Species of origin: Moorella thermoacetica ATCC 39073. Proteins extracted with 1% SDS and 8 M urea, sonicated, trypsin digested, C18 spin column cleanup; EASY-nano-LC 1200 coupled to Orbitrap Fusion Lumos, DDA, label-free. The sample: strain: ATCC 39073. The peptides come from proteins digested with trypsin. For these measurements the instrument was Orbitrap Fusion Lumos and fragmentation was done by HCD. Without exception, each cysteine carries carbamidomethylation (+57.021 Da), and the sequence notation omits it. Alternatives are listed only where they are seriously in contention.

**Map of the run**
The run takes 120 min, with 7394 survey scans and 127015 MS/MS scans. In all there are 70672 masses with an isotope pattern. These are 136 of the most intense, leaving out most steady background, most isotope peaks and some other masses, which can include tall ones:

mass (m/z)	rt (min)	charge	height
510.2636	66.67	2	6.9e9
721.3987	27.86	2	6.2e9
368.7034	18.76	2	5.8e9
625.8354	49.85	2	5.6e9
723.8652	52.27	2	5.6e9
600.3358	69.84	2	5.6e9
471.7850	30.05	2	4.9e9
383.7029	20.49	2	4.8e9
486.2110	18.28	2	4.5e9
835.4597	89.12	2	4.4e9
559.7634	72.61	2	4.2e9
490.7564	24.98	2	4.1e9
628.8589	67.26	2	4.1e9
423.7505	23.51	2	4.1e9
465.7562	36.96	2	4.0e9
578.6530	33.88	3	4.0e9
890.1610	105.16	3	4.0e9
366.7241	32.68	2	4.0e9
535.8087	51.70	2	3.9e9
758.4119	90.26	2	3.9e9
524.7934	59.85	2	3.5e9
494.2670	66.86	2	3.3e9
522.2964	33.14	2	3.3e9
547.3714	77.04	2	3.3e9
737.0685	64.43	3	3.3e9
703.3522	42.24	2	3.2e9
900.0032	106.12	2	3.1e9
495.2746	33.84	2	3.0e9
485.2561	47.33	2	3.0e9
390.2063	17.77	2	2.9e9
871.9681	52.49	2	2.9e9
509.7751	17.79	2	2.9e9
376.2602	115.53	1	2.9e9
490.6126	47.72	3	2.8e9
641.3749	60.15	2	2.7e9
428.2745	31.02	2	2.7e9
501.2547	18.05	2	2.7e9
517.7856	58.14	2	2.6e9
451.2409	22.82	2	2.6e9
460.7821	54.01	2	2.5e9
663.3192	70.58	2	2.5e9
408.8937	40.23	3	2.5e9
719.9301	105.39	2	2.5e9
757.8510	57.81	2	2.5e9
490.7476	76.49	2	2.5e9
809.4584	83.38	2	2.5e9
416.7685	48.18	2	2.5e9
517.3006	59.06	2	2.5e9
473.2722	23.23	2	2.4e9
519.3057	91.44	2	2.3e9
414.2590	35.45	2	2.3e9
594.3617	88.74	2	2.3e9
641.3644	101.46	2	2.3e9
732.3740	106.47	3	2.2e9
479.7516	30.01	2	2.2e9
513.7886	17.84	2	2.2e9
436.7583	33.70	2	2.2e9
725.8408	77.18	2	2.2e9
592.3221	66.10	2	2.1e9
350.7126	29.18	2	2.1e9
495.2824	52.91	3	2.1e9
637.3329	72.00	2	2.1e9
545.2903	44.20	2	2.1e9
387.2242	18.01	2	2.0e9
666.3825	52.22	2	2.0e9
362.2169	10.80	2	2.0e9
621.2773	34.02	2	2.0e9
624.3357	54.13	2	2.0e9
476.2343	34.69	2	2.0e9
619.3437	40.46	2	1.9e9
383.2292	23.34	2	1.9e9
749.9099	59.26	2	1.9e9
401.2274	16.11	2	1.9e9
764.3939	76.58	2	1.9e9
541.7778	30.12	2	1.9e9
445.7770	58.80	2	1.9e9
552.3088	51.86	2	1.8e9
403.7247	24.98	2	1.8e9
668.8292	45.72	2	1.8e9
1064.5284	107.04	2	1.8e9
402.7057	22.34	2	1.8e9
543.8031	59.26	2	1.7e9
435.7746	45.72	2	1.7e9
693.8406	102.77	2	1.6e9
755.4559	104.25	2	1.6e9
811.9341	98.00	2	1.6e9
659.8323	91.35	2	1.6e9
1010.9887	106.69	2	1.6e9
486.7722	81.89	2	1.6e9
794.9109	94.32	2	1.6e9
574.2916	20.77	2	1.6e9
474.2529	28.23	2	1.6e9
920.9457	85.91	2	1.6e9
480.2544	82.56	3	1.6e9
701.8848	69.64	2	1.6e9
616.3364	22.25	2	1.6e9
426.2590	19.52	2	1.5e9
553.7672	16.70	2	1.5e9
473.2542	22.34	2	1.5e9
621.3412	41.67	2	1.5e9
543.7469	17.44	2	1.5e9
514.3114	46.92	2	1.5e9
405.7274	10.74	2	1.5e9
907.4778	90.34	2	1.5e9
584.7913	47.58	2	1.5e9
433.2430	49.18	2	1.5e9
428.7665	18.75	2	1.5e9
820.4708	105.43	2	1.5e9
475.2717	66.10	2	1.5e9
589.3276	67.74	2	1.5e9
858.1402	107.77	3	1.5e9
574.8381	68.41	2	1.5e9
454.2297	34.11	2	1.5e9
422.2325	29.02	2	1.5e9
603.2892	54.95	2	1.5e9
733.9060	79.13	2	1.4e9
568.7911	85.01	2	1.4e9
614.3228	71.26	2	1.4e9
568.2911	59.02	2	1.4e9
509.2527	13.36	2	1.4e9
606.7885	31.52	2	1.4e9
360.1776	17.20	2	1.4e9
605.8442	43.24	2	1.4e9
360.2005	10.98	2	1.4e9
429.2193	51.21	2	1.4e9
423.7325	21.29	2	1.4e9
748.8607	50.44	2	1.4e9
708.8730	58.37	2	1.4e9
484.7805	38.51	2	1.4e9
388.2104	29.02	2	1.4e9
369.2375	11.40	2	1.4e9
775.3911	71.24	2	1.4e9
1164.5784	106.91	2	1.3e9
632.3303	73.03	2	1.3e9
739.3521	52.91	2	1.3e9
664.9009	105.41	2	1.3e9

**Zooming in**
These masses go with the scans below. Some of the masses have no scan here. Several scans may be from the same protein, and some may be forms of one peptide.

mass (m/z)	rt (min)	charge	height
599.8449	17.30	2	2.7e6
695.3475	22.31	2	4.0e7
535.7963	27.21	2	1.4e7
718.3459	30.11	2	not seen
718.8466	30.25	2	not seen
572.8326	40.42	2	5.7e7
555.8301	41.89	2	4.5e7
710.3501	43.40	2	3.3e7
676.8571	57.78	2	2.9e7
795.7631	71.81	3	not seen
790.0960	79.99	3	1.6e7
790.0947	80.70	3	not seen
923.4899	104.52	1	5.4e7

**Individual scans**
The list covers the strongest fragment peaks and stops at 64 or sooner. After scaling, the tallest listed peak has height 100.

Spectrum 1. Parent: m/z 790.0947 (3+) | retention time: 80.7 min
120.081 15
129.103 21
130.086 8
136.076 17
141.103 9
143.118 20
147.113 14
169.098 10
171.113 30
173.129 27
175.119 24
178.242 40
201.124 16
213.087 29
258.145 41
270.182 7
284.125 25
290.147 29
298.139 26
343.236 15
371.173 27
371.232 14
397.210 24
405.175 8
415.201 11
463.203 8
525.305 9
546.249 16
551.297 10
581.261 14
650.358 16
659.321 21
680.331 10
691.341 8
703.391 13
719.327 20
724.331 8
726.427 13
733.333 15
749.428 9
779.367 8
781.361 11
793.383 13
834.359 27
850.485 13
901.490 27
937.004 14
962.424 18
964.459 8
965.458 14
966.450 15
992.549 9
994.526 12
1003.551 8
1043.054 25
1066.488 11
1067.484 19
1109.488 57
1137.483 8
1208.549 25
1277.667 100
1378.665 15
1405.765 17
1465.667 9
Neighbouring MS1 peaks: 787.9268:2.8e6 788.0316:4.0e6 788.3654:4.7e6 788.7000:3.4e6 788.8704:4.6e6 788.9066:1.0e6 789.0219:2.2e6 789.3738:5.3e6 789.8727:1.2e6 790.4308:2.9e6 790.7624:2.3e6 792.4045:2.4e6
Likeliest peptide: VAIPDAPAEVKPGMAATVVFQTR - confident, 99%
Source protein: Secretion protein HlyD (Moth_2370, Q2RFY7)
Fragment assignments: 120.081 -> imm. F | 143.118 -> a2 | 171.113 -> b2 | 175.119 -> y1 | 284.125 -> PDA internal | 298.139 -> PAE internal | 371.232 -> ATVV internal | 397.210 -> AIPD internal | 525.305 -> PAEVK internal | 551.297 -> y4 | 581.261 -> PDAPAE internal | 650.358 -> y5 | 703.391 -> y13^2 | 749.428 -> y6 | 850.485 -> y7 | 901.490 -> y17^2 | 937.004 -> y18^2 | 992.549 -> y9 | 994.526 -> y19^2 | 1043.054 -> y20^2 | 1277.667 -> y12 | 1405.765 -> y13

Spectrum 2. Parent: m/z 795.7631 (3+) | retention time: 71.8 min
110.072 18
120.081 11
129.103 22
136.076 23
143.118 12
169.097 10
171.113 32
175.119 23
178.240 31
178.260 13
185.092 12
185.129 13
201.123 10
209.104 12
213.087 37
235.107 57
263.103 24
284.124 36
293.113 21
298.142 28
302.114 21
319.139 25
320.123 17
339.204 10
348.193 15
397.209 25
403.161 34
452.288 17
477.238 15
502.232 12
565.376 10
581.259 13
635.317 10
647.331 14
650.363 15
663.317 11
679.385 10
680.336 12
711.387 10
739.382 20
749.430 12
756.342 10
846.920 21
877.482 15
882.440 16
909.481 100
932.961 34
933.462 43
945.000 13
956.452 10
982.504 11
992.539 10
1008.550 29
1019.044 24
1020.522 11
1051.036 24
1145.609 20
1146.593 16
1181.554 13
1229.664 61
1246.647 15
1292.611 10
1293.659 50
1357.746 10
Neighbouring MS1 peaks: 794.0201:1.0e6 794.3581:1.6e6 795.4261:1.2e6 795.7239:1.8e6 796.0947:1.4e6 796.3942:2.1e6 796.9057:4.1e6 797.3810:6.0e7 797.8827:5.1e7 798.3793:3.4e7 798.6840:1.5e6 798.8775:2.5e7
Likeliest peptide: VAIPDAPAEVKPGM[Oxidation]AATVVFQTR picked at isotope +1 - fairly confident, 90%
Source protein: Secretion protein HlyD (Moth_2370, Q2RFY7)
Fragment assignments: 120.081 -> imm. F | 143.118 -> a2 | 171.113 -> b2 | 175.119 -> y1 | 284.124 -> PDA internal | 298.142 -> PAE internal | 302.114 -> PGM[Oxidation] internal | 397.209 -> AIPD internal | 581.259 -> PDAPAE internal | 647.331 -> y12^2 | 650.363 -> y5 | 679.385 -> y13-CH4SO^2 | 711.387 -> y13^2 | 749.430 -> y6 | 877.482 -> y17-CH4SO^2 | 909.481 -> y17^2 | 945.000 -> y18^2 | 982.504 -> b20-NH3^2 | 992.539 -> y9 | 1019.044 -> y20-CH4SO^2 | 1051.036 -> y20^2 | 1229.664 -> y12-CH4SO | 1293.659 -> y12

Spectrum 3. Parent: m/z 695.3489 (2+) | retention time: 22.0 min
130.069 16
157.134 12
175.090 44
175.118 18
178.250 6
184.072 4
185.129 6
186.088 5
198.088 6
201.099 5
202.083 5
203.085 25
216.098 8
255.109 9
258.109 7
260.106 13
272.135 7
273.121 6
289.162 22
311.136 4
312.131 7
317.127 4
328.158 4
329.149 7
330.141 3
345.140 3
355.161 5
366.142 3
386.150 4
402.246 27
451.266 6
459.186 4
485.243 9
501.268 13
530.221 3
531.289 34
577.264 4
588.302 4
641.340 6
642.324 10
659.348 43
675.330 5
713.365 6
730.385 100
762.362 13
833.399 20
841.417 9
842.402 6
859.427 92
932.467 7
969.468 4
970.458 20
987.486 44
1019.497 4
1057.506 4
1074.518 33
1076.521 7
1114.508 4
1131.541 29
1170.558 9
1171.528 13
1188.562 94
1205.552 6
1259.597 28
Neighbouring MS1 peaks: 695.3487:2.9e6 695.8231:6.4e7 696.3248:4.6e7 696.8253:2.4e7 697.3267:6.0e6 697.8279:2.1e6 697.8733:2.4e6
Likeliest peptide: ALEGSVASSSPAADK - confident, 99%
Source protein: Secretion protein HlyD (Moth_2370, Q2RFY7)
Fragment assignments: 157.134 -> a2 | 185.129 -> b2 | 501.268 -> y5 | 588.302 -> y6 | 675.330 -> y7 | 762.362 -> y8 | 833.399 -> y9 | 932.467 -> y10 | 1019.497 -> y11 | 1057.506 -> b12 | 1076.521 -> y12 | 1205.552 -> y13

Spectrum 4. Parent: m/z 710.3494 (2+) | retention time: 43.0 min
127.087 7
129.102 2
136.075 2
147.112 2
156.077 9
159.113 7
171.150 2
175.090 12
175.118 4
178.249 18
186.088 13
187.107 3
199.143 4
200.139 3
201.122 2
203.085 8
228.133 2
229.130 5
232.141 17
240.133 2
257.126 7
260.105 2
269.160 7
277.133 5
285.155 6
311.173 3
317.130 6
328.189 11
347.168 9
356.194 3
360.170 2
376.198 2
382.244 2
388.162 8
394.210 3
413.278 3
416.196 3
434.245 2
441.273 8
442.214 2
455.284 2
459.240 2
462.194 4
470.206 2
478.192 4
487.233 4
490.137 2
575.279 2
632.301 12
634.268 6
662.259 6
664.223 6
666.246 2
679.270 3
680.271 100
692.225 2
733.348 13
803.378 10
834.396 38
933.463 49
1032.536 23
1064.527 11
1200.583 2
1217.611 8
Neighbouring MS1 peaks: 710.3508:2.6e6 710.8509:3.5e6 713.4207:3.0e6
Likeliest peptide: AMGQVVTTGIDDGR - confident, 99%
Source protein: Secretion protein HlyD (Moth_2370, Q2RFY7)
Fragment assignments: 171.150 -> VV-CO internal | 175.090 -> a2 | 175.118 -> y1 | 186.088 -> GQ internal | 199.143 -> VV internal | 200.139 -> QV-CO internal | 201.122 -> VT internal | 203.085 -> b2 | 228.133 -> QV internal | 232.141 -> y2 | 260.105 -> b3 | 285.155 -> GQV internal | 317.130 -> MGQ internal | 347.168 -> y3 | 360.170 -> a4 | 388.162 -> b4 | 416.196 -> MGQV internal | 459.240 -> a5 | 462.194 -> y4 | 470.206 -> b5-NH3 | 487.233 -> b5 | 575.279 -> y5 | 632.301 -> y6 | 733.348 -> y7 | 834.396 -> y8 | 933.463 -> y9 | 1032.536 -> y10 | 1200.583 -> y12-NH3 | 1217.611 -> y12

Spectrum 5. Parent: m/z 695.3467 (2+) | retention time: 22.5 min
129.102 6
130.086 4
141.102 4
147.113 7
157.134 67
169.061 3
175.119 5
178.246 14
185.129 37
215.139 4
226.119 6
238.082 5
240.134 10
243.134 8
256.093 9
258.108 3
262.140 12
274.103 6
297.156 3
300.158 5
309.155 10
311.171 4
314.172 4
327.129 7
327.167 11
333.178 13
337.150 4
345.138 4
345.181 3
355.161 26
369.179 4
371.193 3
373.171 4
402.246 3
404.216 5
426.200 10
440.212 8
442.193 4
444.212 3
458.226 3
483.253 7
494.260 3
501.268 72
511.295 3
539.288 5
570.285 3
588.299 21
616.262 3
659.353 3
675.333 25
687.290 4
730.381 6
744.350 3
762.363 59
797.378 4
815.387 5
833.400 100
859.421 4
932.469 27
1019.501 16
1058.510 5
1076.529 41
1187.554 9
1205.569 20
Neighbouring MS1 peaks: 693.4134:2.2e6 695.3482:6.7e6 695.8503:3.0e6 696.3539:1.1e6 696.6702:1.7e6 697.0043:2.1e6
Same precursor as scan 3 and at about the same time. The peaks in common include scan 3's y6, y7, y8, y9, y10, y11, y12 and y13.
Likeliest peptide: ALEGSVASSSPAADK - confident, 99%
Source protein: Secretion protein HlyD (Moth_2370, Q2RFY7)
Fragment assignments: 129.102 -> y1-H2O | 130.086 -> y1-NH3 | 147.113 -> y1 | 157.134 -> a2 | 185.129 -> b2 | 215.139 -> LE-CO internal | 240.134 -> PAA internal | 243.134 -> LE internal | 256.093 -> EGS-H2O internal | 258.108 -> AAD internal | 262.140 -> y2 | 274.103 -> EGS internal | 300.158 -> LEG internal | 314.172 -> b3 | 327.167 -> SPAA internal | 333.178 -> y3 | 355.161 -> PAAD internal | 371.193 -> b4 | 373.171 -> y8-NH3^2 | 404.216 -> y4 | 440.212 -> b5-H2O | 458.226 -> b5 | 483.253 -> y5-H2O | 501.268 -> y5 | 539.288 -> b6-H2O | 570.285 -> y6-H2O | 588.299 -> y6 | 675.333 -> y7 | 744.350 -> y8-H2O | 762.363 -> y8 | 815.387 -> y9-H2O | 833.400 -> y9 | 932.469 -> y10 | 1019.501 -> y11 | 1058.510 -> y12-H2O | 1076.529 -> y12 | 1187.554 -> y13-H2O | 1205.569 -> y13

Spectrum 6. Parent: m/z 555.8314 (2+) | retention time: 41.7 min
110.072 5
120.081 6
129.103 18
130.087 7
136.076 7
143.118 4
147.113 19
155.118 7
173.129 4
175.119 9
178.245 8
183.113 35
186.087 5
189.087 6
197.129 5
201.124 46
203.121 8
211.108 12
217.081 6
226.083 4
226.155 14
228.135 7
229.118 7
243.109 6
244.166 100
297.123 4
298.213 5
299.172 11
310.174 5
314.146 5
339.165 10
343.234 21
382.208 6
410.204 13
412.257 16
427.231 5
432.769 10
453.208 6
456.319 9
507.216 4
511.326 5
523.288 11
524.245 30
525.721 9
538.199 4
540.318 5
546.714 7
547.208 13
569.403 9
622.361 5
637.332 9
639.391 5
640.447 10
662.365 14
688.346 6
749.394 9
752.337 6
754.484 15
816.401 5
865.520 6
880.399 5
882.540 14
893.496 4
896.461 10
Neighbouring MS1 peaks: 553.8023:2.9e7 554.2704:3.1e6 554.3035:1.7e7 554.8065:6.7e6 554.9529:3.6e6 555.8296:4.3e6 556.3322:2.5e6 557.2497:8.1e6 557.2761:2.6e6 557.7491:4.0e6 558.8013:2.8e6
Likeliest peptide: EVQNALLVPK - confident, 99%
Source protein: Secretion protein HlyD (Moth_2370, Q2RFY7)
Fragment assignments: 129.103 -> y1-H2O | 130.087 -> y1-NH3 | 147.113 -> y1 | 186.087 -> NA internal | 197.129 -> VP internal | 201.124 -> a2 | 211.108 -> b2-H2O | 226.155 -> y2-H2O | 228.135 -> VQ internal | 229.118 -> b2 | 243.109 -> QN internal | 244.166 -> y2 | 298.213 -> ALL internal | 299.172 -> NAL internal | 314.146 -> QNA internal | 339.165 -> b3-H2O | 343.234 -> y3 | 412.257 -> NALL internal | 427.231 -> QNAL internal | 453.208 -> b4-H2O | 456.319 -> y4 | 524.245 -> b5-H2O | 569.403 -> y5 | 637.332 -> b6-H2O | 640.447 -> y6 | 754.484 -> y7 | 865.520 -> y8-NH3 | 882.540 -> y8

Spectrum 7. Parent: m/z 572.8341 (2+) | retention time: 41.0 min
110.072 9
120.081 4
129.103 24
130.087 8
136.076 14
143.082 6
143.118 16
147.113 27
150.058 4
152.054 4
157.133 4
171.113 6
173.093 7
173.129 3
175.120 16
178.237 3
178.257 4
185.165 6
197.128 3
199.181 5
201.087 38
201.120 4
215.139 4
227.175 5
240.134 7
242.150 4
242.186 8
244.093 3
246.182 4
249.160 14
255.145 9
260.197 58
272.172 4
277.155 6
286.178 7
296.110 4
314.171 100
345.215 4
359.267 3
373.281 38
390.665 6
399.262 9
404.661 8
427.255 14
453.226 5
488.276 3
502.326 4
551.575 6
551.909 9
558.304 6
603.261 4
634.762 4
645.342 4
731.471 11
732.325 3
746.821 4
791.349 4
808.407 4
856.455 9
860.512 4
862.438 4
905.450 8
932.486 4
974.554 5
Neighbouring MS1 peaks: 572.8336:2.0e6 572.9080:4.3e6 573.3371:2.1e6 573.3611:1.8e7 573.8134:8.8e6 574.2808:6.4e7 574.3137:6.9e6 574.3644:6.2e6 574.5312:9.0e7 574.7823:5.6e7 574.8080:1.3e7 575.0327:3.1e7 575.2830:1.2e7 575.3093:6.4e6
Likeliest peptide: GLNEGTTIIVK - fairly confident, 90%
Source protein: Secretion protein HlyD (Moth_2370, Q2RFY7)
Fragment assignments: 129.103 -> y1-H2O | 130.087 -> y1-NH3 | 143.118 -> a2 | 147.113 -> y1 | 171.113 -> b2 | 246.182 -> y2 | 359.267 -> y3 | 731.471 -> y7 | 860.512 -> y8 | 974.554 -> y9

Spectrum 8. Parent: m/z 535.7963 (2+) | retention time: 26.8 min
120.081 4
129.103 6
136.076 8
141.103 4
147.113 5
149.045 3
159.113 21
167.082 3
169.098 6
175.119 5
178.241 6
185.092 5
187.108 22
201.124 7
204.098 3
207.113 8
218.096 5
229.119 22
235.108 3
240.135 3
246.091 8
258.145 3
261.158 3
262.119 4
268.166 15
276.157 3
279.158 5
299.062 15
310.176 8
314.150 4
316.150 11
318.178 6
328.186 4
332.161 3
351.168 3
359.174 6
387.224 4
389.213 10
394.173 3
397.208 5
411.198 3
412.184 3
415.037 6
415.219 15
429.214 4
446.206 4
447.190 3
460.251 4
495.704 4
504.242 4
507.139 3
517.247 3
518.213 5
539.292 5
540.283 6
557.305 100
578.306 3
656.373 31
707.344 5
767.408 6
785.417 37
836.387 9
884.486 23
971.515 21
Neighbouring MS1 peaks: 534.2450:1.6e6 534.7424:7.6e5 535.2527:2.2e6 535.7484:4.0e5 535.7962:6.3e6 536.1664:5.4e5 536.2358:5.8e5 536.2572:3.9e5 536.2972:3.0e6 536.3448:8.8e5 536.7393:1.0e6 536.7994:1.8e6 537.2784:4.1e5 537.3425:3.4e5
Likeliest peptide: VSVEVPAAGNK - confident, 99%
Source protein: Secretion protein HlyD (Moth_2370, Q2RFY7)
Fragment assignments: 129.103 -> y1-H2O | 147.113 -> y1 | 159.113 -> a2 | 169.098 -> b2-H2O | 187.108 -> b2 | 201.124 -> VE-CO internal | 229.119 -> VE internal | 240.135 -> PAA internal | 261.158 -> y2 | 268.166 -> b3-H2O | 279.158 -> y6^2 | 310.176 -> VEV-H2O internal | 316.150 -> SVE internal | 318.178 -> y3 | 328.186 -> VEV internal | 387.224 -> a4 | 389.213 -> y4 | 397.208 -> b4-H2O | 411.198 -> PAAGN internal | 415.219 -> b4 | 460.251 -> y5 | 540.283 -> y6-NH3 | 557.305 -> y6 | 656.373 -> y7 | 767.408 -> y8-H2O | 785.417 -> y8 | 884.486 -> y9 | 971.515 -> y10

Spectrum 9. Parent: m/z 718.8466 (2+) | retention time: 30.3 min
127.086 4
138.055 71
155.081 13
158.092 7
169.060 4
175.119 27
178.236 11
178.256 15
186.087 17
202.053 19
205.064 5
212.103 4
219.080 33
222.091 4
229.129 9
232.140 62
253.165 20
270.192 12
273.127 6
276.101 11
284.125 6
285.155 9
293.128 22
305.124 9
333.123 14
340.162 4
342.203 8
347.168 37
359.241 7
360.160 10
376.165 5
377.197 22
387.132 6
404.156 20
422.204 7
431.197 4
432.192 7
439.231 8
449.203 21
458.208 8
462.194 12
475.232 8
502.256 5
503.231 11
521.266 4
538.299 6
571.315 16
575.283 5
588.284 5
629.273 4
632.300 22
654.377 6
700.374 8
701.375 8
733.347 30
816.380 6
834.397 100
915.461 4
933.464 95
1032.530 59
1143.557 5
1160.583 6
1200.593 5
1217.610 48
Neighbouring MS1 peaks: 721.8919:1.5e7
Likeliest peptide: AM[Oxidation]GQVVTTGIDDGR picked at isotope +1 - confident, 99%
Source protein: Secretion protein HlyD (Moth_2370, Q2RFY7)
Fragment assignments: 155.081 -> b2-CH4SO | 158.092 -> y1-NH3 | 175.119 -> y1 | 186.087 -> GQ internal | 205.064 -> M[Oxidation]G internal | 212.103 -> b3-CH4SO | 219.080 -> b2 | 232.140 -> y2 | 276.101 -> b3 | 285.155 -> GQV internal | 333.123 -> M[Oxidation]GQ internal | 340.162 -> b4-CH4SO | 347.168 -> y3 | 376.165 -> a4 | 387.132 -> b4-NH3 | 404.156 -> b4 | 432.192 -> M[Oxidation]GQV internal | 439.231 -> b5-CH4SO | 462.194 -> y4 | 475.232 -> a5 | 503.231 -> b5 | 538.299 -> b6-CH4SO | 575.283 -> y5 | 632.300 -> y6 | 733.347 -> y7 | 816.380 -> y8-H2O | 834.397 -> y8 | 915.461 -> y9-H2O | 933.464 -> y9 | 1032.530 -> y10 | 1143.557 -> y11-NH3 | 1160.583 -> y11 | 1200.593 -> y12-NH3 | 1217.610 -> y12

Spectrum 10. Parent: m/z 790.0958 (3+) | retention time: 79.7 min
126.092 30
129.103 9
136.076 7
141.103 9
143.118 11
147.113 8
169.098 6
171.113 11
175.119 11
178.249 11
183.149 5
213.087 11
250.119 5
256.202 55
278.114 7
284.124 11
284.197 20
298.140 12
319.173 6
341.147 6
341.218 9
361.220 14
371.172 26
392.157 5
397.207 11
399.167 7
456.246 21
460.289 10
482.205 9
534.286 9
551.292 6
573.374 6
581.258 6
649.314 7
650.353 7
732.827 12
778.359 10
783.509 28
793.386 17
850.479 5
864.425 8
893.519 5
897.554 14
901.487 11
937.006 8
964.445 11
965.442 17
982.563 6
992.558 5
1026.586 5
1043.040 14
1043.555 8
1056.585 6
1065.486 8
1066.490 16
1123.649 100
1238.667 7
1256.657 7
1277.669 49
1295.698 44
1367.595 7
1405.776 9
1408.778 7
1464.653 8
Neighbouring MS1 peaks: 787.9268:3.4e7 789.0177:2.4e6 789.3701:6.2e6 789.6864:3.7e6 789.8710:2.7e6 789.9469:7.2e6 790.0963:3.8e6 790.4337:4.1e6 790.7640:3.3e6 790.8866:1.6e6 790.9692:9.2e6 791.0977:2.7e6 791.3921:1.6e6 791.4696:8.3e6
Same precursor as scan 1. Shared peaks include scan 1's y4, y7, y9, y12, y13, y17^2, y18^2 and y20^2.
Likeliest peptide: VAIPDAPAEVKPGMAATVVFQTR - confident, 99%
Source protein: Secretion protein HlyD (Moth_2370, Q2RFY7)
Fragment assignments: 143.118 -> a2 | 171.113 -> b2 | 175.119 -> y1 | 256.202 -> a3 | 284.124 -> PDA internal | 284.197 -> b3 | 298.140 -> PAE internal | 397.207 -> AIPD internal | 551.292 -> y4 | 581.258 -> PDAPAE internal | 850.479 -> y7 | 901.487 -> y17^2 | 937.006 -> y18^2 | 992.558 -> y9 | 1043.040 -> y20^2 | 1277.669 -> y12 | 1405.776 -> y13

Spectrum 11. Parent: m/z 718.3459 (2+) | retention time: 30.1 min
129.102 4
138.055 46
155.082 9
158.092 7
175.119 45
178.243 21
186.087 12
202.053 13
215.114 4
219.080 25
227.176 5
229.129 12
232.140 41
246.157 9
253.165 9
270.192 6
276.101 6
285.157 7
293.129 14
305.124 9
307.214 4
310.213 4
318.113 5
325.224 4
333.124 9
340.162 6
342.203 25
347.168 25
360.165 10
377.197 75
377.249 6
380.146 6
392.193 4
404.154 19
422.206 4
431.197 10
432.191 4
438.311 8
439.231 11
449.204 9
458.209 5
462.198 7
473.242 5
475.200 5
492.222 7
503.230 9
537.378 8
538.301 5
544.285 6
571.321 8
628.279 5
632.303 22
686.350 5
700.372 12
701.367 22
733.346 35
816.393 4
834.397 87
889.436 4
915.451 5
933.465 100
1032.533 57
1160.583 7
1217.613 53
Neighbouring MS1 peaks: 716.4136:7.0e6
Compared with scan 4, this peptide measures about 15.99 Da heavier. Shared peaks include that scan's y3, y4, y6, y7, y8, y9, y10 and y12. Moved by the same mass: that scan's b2 to 219.080, b3 to 276.101, b5 to 503.230.
Likeliest peptide: AM[Oxidation]GQVVTTGIDDGR - confident, 99%
Source protein: Secretion protein HlyD (Moth_2370, Q2RFY7)
Fragment assignments: 155.082 -> b2-CH4SO | 158.092 -> y1-NH3 | 175.119 -> y1 | 186.087 -> GQ internal | 215.114 -> y2-NH3 | 219.080 -> b2 | 232.140 -> y2 | 276.101 -> b3 | 285.157 -> GQV internal | 333.124 -> M[Oxidation]GQ internal | 340.162 -> b4-CH4SO | 347.168 -> y3 | 432.191 -> M[Oxidation]GQV internal | 439.231 -> b5-CH4SO | 462.198 -> y4 | 503.230 -> b5 | 538.301 -> b6-CH4SO | 632.303 -> y6 | 686.350 -> prec-CH4SO^2 | 733.346 -> y7 | 834.397 -> y8 | 915.451 -> y9-H2O | 933.465 -> y9 | 1032.533 -> y10 | 1160.583 -> y11 | 1217.613 -> y12

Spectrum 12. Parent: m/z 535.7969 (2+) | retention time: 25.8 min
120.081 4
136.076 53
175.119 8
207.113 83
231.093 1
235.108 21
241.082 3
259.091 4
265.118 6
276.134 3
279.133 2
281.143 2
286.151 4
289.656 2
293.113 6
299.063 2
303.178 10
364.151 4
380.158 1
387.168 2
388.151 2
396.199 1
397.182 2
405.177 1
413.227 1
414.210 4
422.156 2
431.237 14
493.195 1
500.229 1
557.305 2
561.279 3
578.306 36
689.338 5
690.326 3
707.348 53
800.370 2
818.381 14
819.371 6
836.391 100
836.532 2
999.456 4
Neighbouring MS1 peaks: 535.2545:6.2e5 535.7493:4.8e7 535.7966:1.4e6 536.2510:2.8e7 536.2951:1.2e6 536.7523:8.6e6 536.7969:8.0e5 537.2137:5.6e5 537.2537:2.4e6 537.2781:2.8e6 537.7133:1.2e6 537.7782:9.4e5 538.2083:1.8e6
Likeliest peptide: VSVEVPAAGNK - tentative, 60%; else other - tentative, 40%
Source protein: Secretion protein HlyD (Moth_2370, Q2RFY7), if the peptide is right
Fragment assignments: 557.305 -> y6
Further peaks fit a co-eluting peptide: AYEEFQQR (2+), giving 175.119 -> y1 | 235.108 -> b2 | 303.178 -> y2 | 364.151 -> b3 | 431.237 -> y3 | 493.195 -> b4 | 578.306 -> y4 | 707.348 -> y5 | 836.391 -> y6 | 999.456 -> y7

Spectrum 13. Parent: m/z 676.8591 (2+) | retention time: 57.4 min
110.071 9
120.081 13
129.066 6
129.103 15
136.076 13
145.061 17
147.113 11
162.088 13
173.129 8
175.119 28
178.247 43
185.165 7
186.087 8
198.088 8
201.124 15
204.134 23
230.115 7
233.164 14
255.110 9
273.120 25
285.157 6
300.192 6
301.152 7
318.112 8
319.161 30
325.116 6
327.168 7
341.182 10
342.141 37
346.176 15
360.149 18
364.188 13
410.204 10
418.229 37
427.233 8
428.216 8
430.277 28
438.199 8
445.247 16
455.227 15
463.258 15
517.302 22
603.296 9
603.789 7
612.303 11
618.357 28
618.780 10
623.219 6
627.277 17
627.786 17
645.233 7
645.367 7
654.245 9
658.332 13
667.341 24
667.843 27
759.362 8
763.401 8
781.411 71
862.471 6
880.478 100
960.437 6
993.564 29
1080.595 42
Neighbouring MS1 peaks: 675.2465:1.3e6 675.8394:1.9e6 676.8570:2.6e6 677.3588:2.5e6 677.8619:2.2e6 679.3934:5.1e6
Likeliest peptide: SGQSIVYTVVDGK - confident, 99%
Source protein: Secretion protein HlyD (Moth_2370, Q2RFY7)
Fragment assignments: 129.103 -> y1-H2O | 136.076 -> imm. Y | 145.061 -> b2 | 147.113 -> y1 | 173.129 -> SI-CO internal | 186.087 -> GQ internal | 201.124 -> SI internal | 204.134 -> y2 | 255.110 -> b3-H2O | 273.120 -> b3 | 300.192 -> SIV internal | 301.152 -> y3-H2O | 319.161 -> y3 | 342.141 -> b4-H2O | 346.176 -> VYT-H2O internal | 360.149 -> b4 | 364.188 -> VYT internal | 418.229 -> y4 | 455.227 -> b5-H2O | 463.258 -> SIVY internal | 517.302 -> y5 | 763.401 -> y7-H2O | 781.411 -> y7 | 862.471 -> y8-H2O | 880.478 -> y8 | 993.564 -> y9 | 1080.595 -> y10

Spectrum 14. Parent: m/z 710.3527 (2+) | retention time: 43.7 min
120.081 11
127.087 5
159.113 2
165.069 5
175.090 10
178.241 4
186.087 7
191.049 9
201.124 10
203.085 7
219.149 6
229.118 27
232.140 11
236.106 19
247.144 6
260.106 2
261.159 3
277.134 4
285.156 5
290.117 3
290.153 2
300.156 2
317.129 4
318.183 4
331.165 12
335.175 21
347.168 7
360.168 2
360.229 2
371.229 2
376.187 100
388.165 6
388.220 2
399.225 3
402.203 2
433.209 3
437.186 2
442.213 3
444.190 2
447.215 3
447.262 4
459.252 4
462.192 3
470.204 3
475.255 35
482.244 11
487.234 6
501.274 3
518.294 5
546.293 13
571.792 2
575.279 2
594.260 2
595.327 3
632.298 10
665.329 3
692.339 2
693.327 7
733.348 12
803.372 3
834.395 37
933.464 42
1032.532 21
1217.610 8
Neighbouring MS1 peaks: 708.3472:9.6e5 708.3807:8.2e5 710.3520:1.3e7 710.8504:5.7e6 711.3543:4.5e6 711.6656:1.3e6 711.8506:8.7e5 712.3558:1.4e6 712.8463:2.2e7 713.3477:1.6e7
The same precursor as scan 4. Recurring here: scan 4's y4, y5, y6, y7, y8, y9, y10 and y12.
Likeliest peptide: AMGQVVTTGIDDGR - confident, 99%
Source protein: Secretion protein HlyD (Moth_2370, Q2RFY7)
Fragment assignments: 175.090 -> a2 | 203.085 -> b2 | 232.140 -> y2 | 260.106 -> b3 | 285.156 -> GQV internal | 317.129 -> MGQ internal | 347.168 -> y3 | 360.168 -> a4 | 388.165 -> b4 | 462.192 -> y4 | 470.204 -> b5-NH3 | 487.234 -> b5 | 571.792 -> y11-H2O^2 | 575.279 -> y5 | 632.298 -> y6 | 733.348 -> y7 | 834.395 -> y8 | 933.464 -> y9 | 1032.532 -> y10 | 1217.610 -> y12

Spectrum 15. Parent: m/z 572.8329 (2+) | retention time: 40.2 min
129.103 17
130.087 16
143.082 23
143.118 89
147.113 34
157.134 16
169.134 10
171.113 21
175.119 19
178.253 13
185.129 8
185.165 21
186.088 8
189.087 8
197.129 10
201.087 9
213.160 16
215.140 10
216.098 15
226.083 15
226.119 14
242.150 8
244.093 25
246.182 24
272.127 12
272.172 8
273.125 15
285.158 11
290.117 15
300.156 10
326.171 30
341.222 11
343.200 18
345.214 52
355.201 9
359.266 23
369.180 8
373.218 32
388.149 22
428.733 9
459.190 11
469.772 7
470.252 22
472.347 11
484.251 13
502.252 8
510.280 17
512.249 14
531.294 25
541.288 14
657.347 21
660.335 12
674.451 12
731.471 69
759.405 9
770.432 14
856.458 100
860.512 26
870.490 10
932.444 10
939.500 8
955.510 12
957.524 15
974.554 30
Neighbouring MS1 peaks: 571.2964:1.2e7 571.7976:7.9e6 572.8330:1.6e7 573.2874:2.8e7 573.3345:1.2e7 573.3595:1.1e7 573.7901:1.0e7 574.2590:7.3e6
The same precursor as scan 7. The peaks in common include scan 7's b2, y1, y2, y3, y7, y8 and y9.
Likeliest peptide: GLNEGTTIIVK - confident, 99%
Source protein: Secretion protein HlyD (Moth_2370, Q2RFY7)
Fragment assignments: 129.103 -> y1-H2O | 130.087 -> y1-NH3 | 143.118 -> a2 | 147.113 -> y1 | 171.113 -> b2 | 246.182 -> y2 | 285.158 -> b3 | 359.266 -> y3 | 472.347 -> y4 | 674.451 -> y6 | 731.471 -> y7 | 860.512 -> y8 | 957.524 -> y9-NH3 | 974.554 -> y9
Further peaks fit a co-eluting peptide: AAM[Oxidation]PVEWPTK (2+), giving 143.082 -> b2 | 290.117 -> b3 | 345.214 -> y3 | 531.294 -> y4 | 660.335 -> y5 | 759.405 -> y6 | 856.458 -> y7

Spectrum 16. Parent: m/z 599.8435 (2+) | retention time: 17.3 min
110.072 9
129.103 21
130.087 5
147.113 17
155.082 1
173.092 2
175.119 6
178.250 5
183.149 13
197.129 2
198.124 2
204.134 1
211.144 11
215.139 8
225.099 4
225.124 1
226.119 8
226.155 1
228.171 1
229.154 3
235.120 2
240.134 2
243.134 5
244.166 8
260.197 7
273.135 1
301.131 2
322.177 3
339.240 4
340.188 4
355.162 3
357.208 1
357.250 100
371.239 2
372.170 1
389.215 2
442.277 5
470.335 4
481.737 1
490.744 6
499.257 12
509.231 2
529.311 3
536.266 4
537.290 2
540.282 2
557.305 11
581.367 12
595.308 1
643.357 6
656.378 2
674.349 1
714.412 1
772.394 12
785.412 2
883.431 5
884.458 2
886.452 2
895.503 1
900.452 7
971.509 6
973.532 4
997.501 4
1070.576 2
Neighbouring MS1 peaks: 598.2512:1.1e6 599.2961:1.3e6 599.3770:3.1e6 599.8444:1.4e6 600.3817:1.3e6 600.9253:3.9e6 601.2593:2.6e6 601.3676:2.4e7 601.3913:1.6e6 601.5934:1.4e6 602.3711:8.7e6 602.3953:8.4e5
Compared with scan 8, the neutral mass is about 128.09 Da heavier. Recurring here: scan 8's y1, y4, y6, y7, y8 and y10.
Likeliest peptide: KVSVEVPAAGNK - confident, 99%
Source protein: Secretion protein HlyD (Moth_2370, Q2RFY7)
Fragment assignments: 129.103 -> y1-H2O | 130.087 -> y1-NH3 | 147.113 -> y1 | 211.144 -> b2-NH3 | 228.171 -> b2 | 389.215 -> y4 | 540.282 -> y6-NH3 | 557.305 -> y6 | 656.378 -> y7 | 785.412 -> y8 | 971.509 -> y10 | 1070.576 -> y11

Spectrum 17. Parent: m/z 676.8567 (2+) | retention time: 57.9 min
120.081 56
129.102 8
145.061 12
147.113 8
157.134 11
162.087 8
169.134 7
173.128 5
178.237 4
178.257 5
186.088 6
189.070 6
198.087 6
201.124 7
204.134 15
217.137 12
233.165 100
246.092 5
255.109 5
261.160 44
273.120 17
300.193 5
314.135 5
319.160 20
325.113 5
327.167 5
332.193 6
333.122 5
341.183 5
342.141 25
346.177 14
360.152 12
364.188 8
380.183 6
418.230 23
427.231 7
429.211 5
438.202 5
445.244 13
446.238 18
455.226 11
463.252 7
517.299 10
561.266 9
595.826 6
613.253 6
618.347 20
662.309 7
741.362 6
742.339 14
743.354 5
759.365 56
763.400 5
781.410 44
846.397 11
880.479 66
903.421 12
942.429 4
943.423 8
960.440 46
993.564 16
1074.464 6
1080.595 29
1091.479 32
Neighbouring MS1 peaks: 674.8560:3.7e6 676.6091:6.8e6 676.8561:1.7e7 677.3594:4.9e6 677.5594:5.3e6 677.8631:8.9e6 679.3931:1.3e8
Same precursor as scan 13 and at about the same time. Shared peaks include that scan's y2, y3, y4, y5, y7, y8, y9 and y10.
Likeliest peptide: SGQSIVYTVVDGK - confident, 99%
Source protein: Secretion protein HlyD (Moth_2370, Q2RFY7)
Fragment assignments: 129.102 -> y1-H2O | 145.061 -> b2 | 147.113 -> y1 | 204.134 -> y2 | 255.109 -> b3-H2O | 273.120 -> b3 | 300.193 -> SIV internal | 319.160 -> y3 | 342.141 -> b4-H2O | 346.177 -> VYT-H2O internal | 360.152 -> b4 | 364.188 -> VYT internal | 418.230 -> y4 | 455.226 -> b5-H2O | 517.299 -> y5 | 595.826 -> y11-H2O^2 | 618.347 -> y6 | 763.400 -> y7-H2O | 781.410 -> y7 | 880.479 -> y8 | 993.564 -> y9 | 1080.595 -> y10

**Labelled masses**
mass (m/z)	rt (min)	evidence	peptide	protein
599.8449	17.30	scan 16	KVSVEVPAAGNK	Secretion protein HlyD (Q2RFY7)
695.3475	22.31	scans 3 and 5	ALEGSVASSSPAADK	Secretion protein HlyD (Q2RFY7)
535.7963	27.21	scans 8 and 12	VSVEVPAAGNK	Secretion protein HlyD (Q2RFY7)
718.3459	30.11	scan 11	AM[Oxidation]GQVVTTGIDDGR	Secretion protein HlyD (Q2RFY7)
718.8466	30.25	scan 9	AM[Oxidation]GQVVTTGIDDGR picked at isotope +1	Secretion protein HlyD (Q2RFY7)
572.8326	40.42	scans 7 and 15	GLNEGTTIIVK	Secretion protein HlyD (Q2RFY7)
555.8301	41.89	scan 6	EVQNALLVPK	Secretion protein HlyD (Q2RFY7)
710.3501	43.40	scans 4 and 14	AMGQVVTTGIDDGR	Secretion protein HlyD (Q2RFY7)
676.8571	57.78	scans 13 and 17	SGQSIVYTVVDGK	Secretion protein HlyD (Q2RFY7)
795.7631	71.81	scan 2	VAIPDAPAEVKPGM[Oxidation]AATVVFQTR picked at isotope +1	Secretion protein HlyD (Q2RFY7)
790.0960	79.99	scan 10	VAIPDAPAEVKPGMAATVVFQTR	Secretion protein HlyD (Q2RFY7)
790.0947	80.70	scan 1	VAIPDAPAEVKPGMAATVVFQTR	Secretion protein HlyD (Q2RFY7)
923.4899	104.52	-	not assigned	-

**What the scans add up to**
- Scans 1, 2, 3, 4, 5, 6, 7, 8, 9, 10, 11, 13, 14, 15, 16 and 17: 8 peptides of Secretion protein HlyD (Moth_2370, Q2RFY7). These scans cover residues 268-294, 303-335, 342-368 and 375-385 of its 405 residues. Scan 12 may belong here too.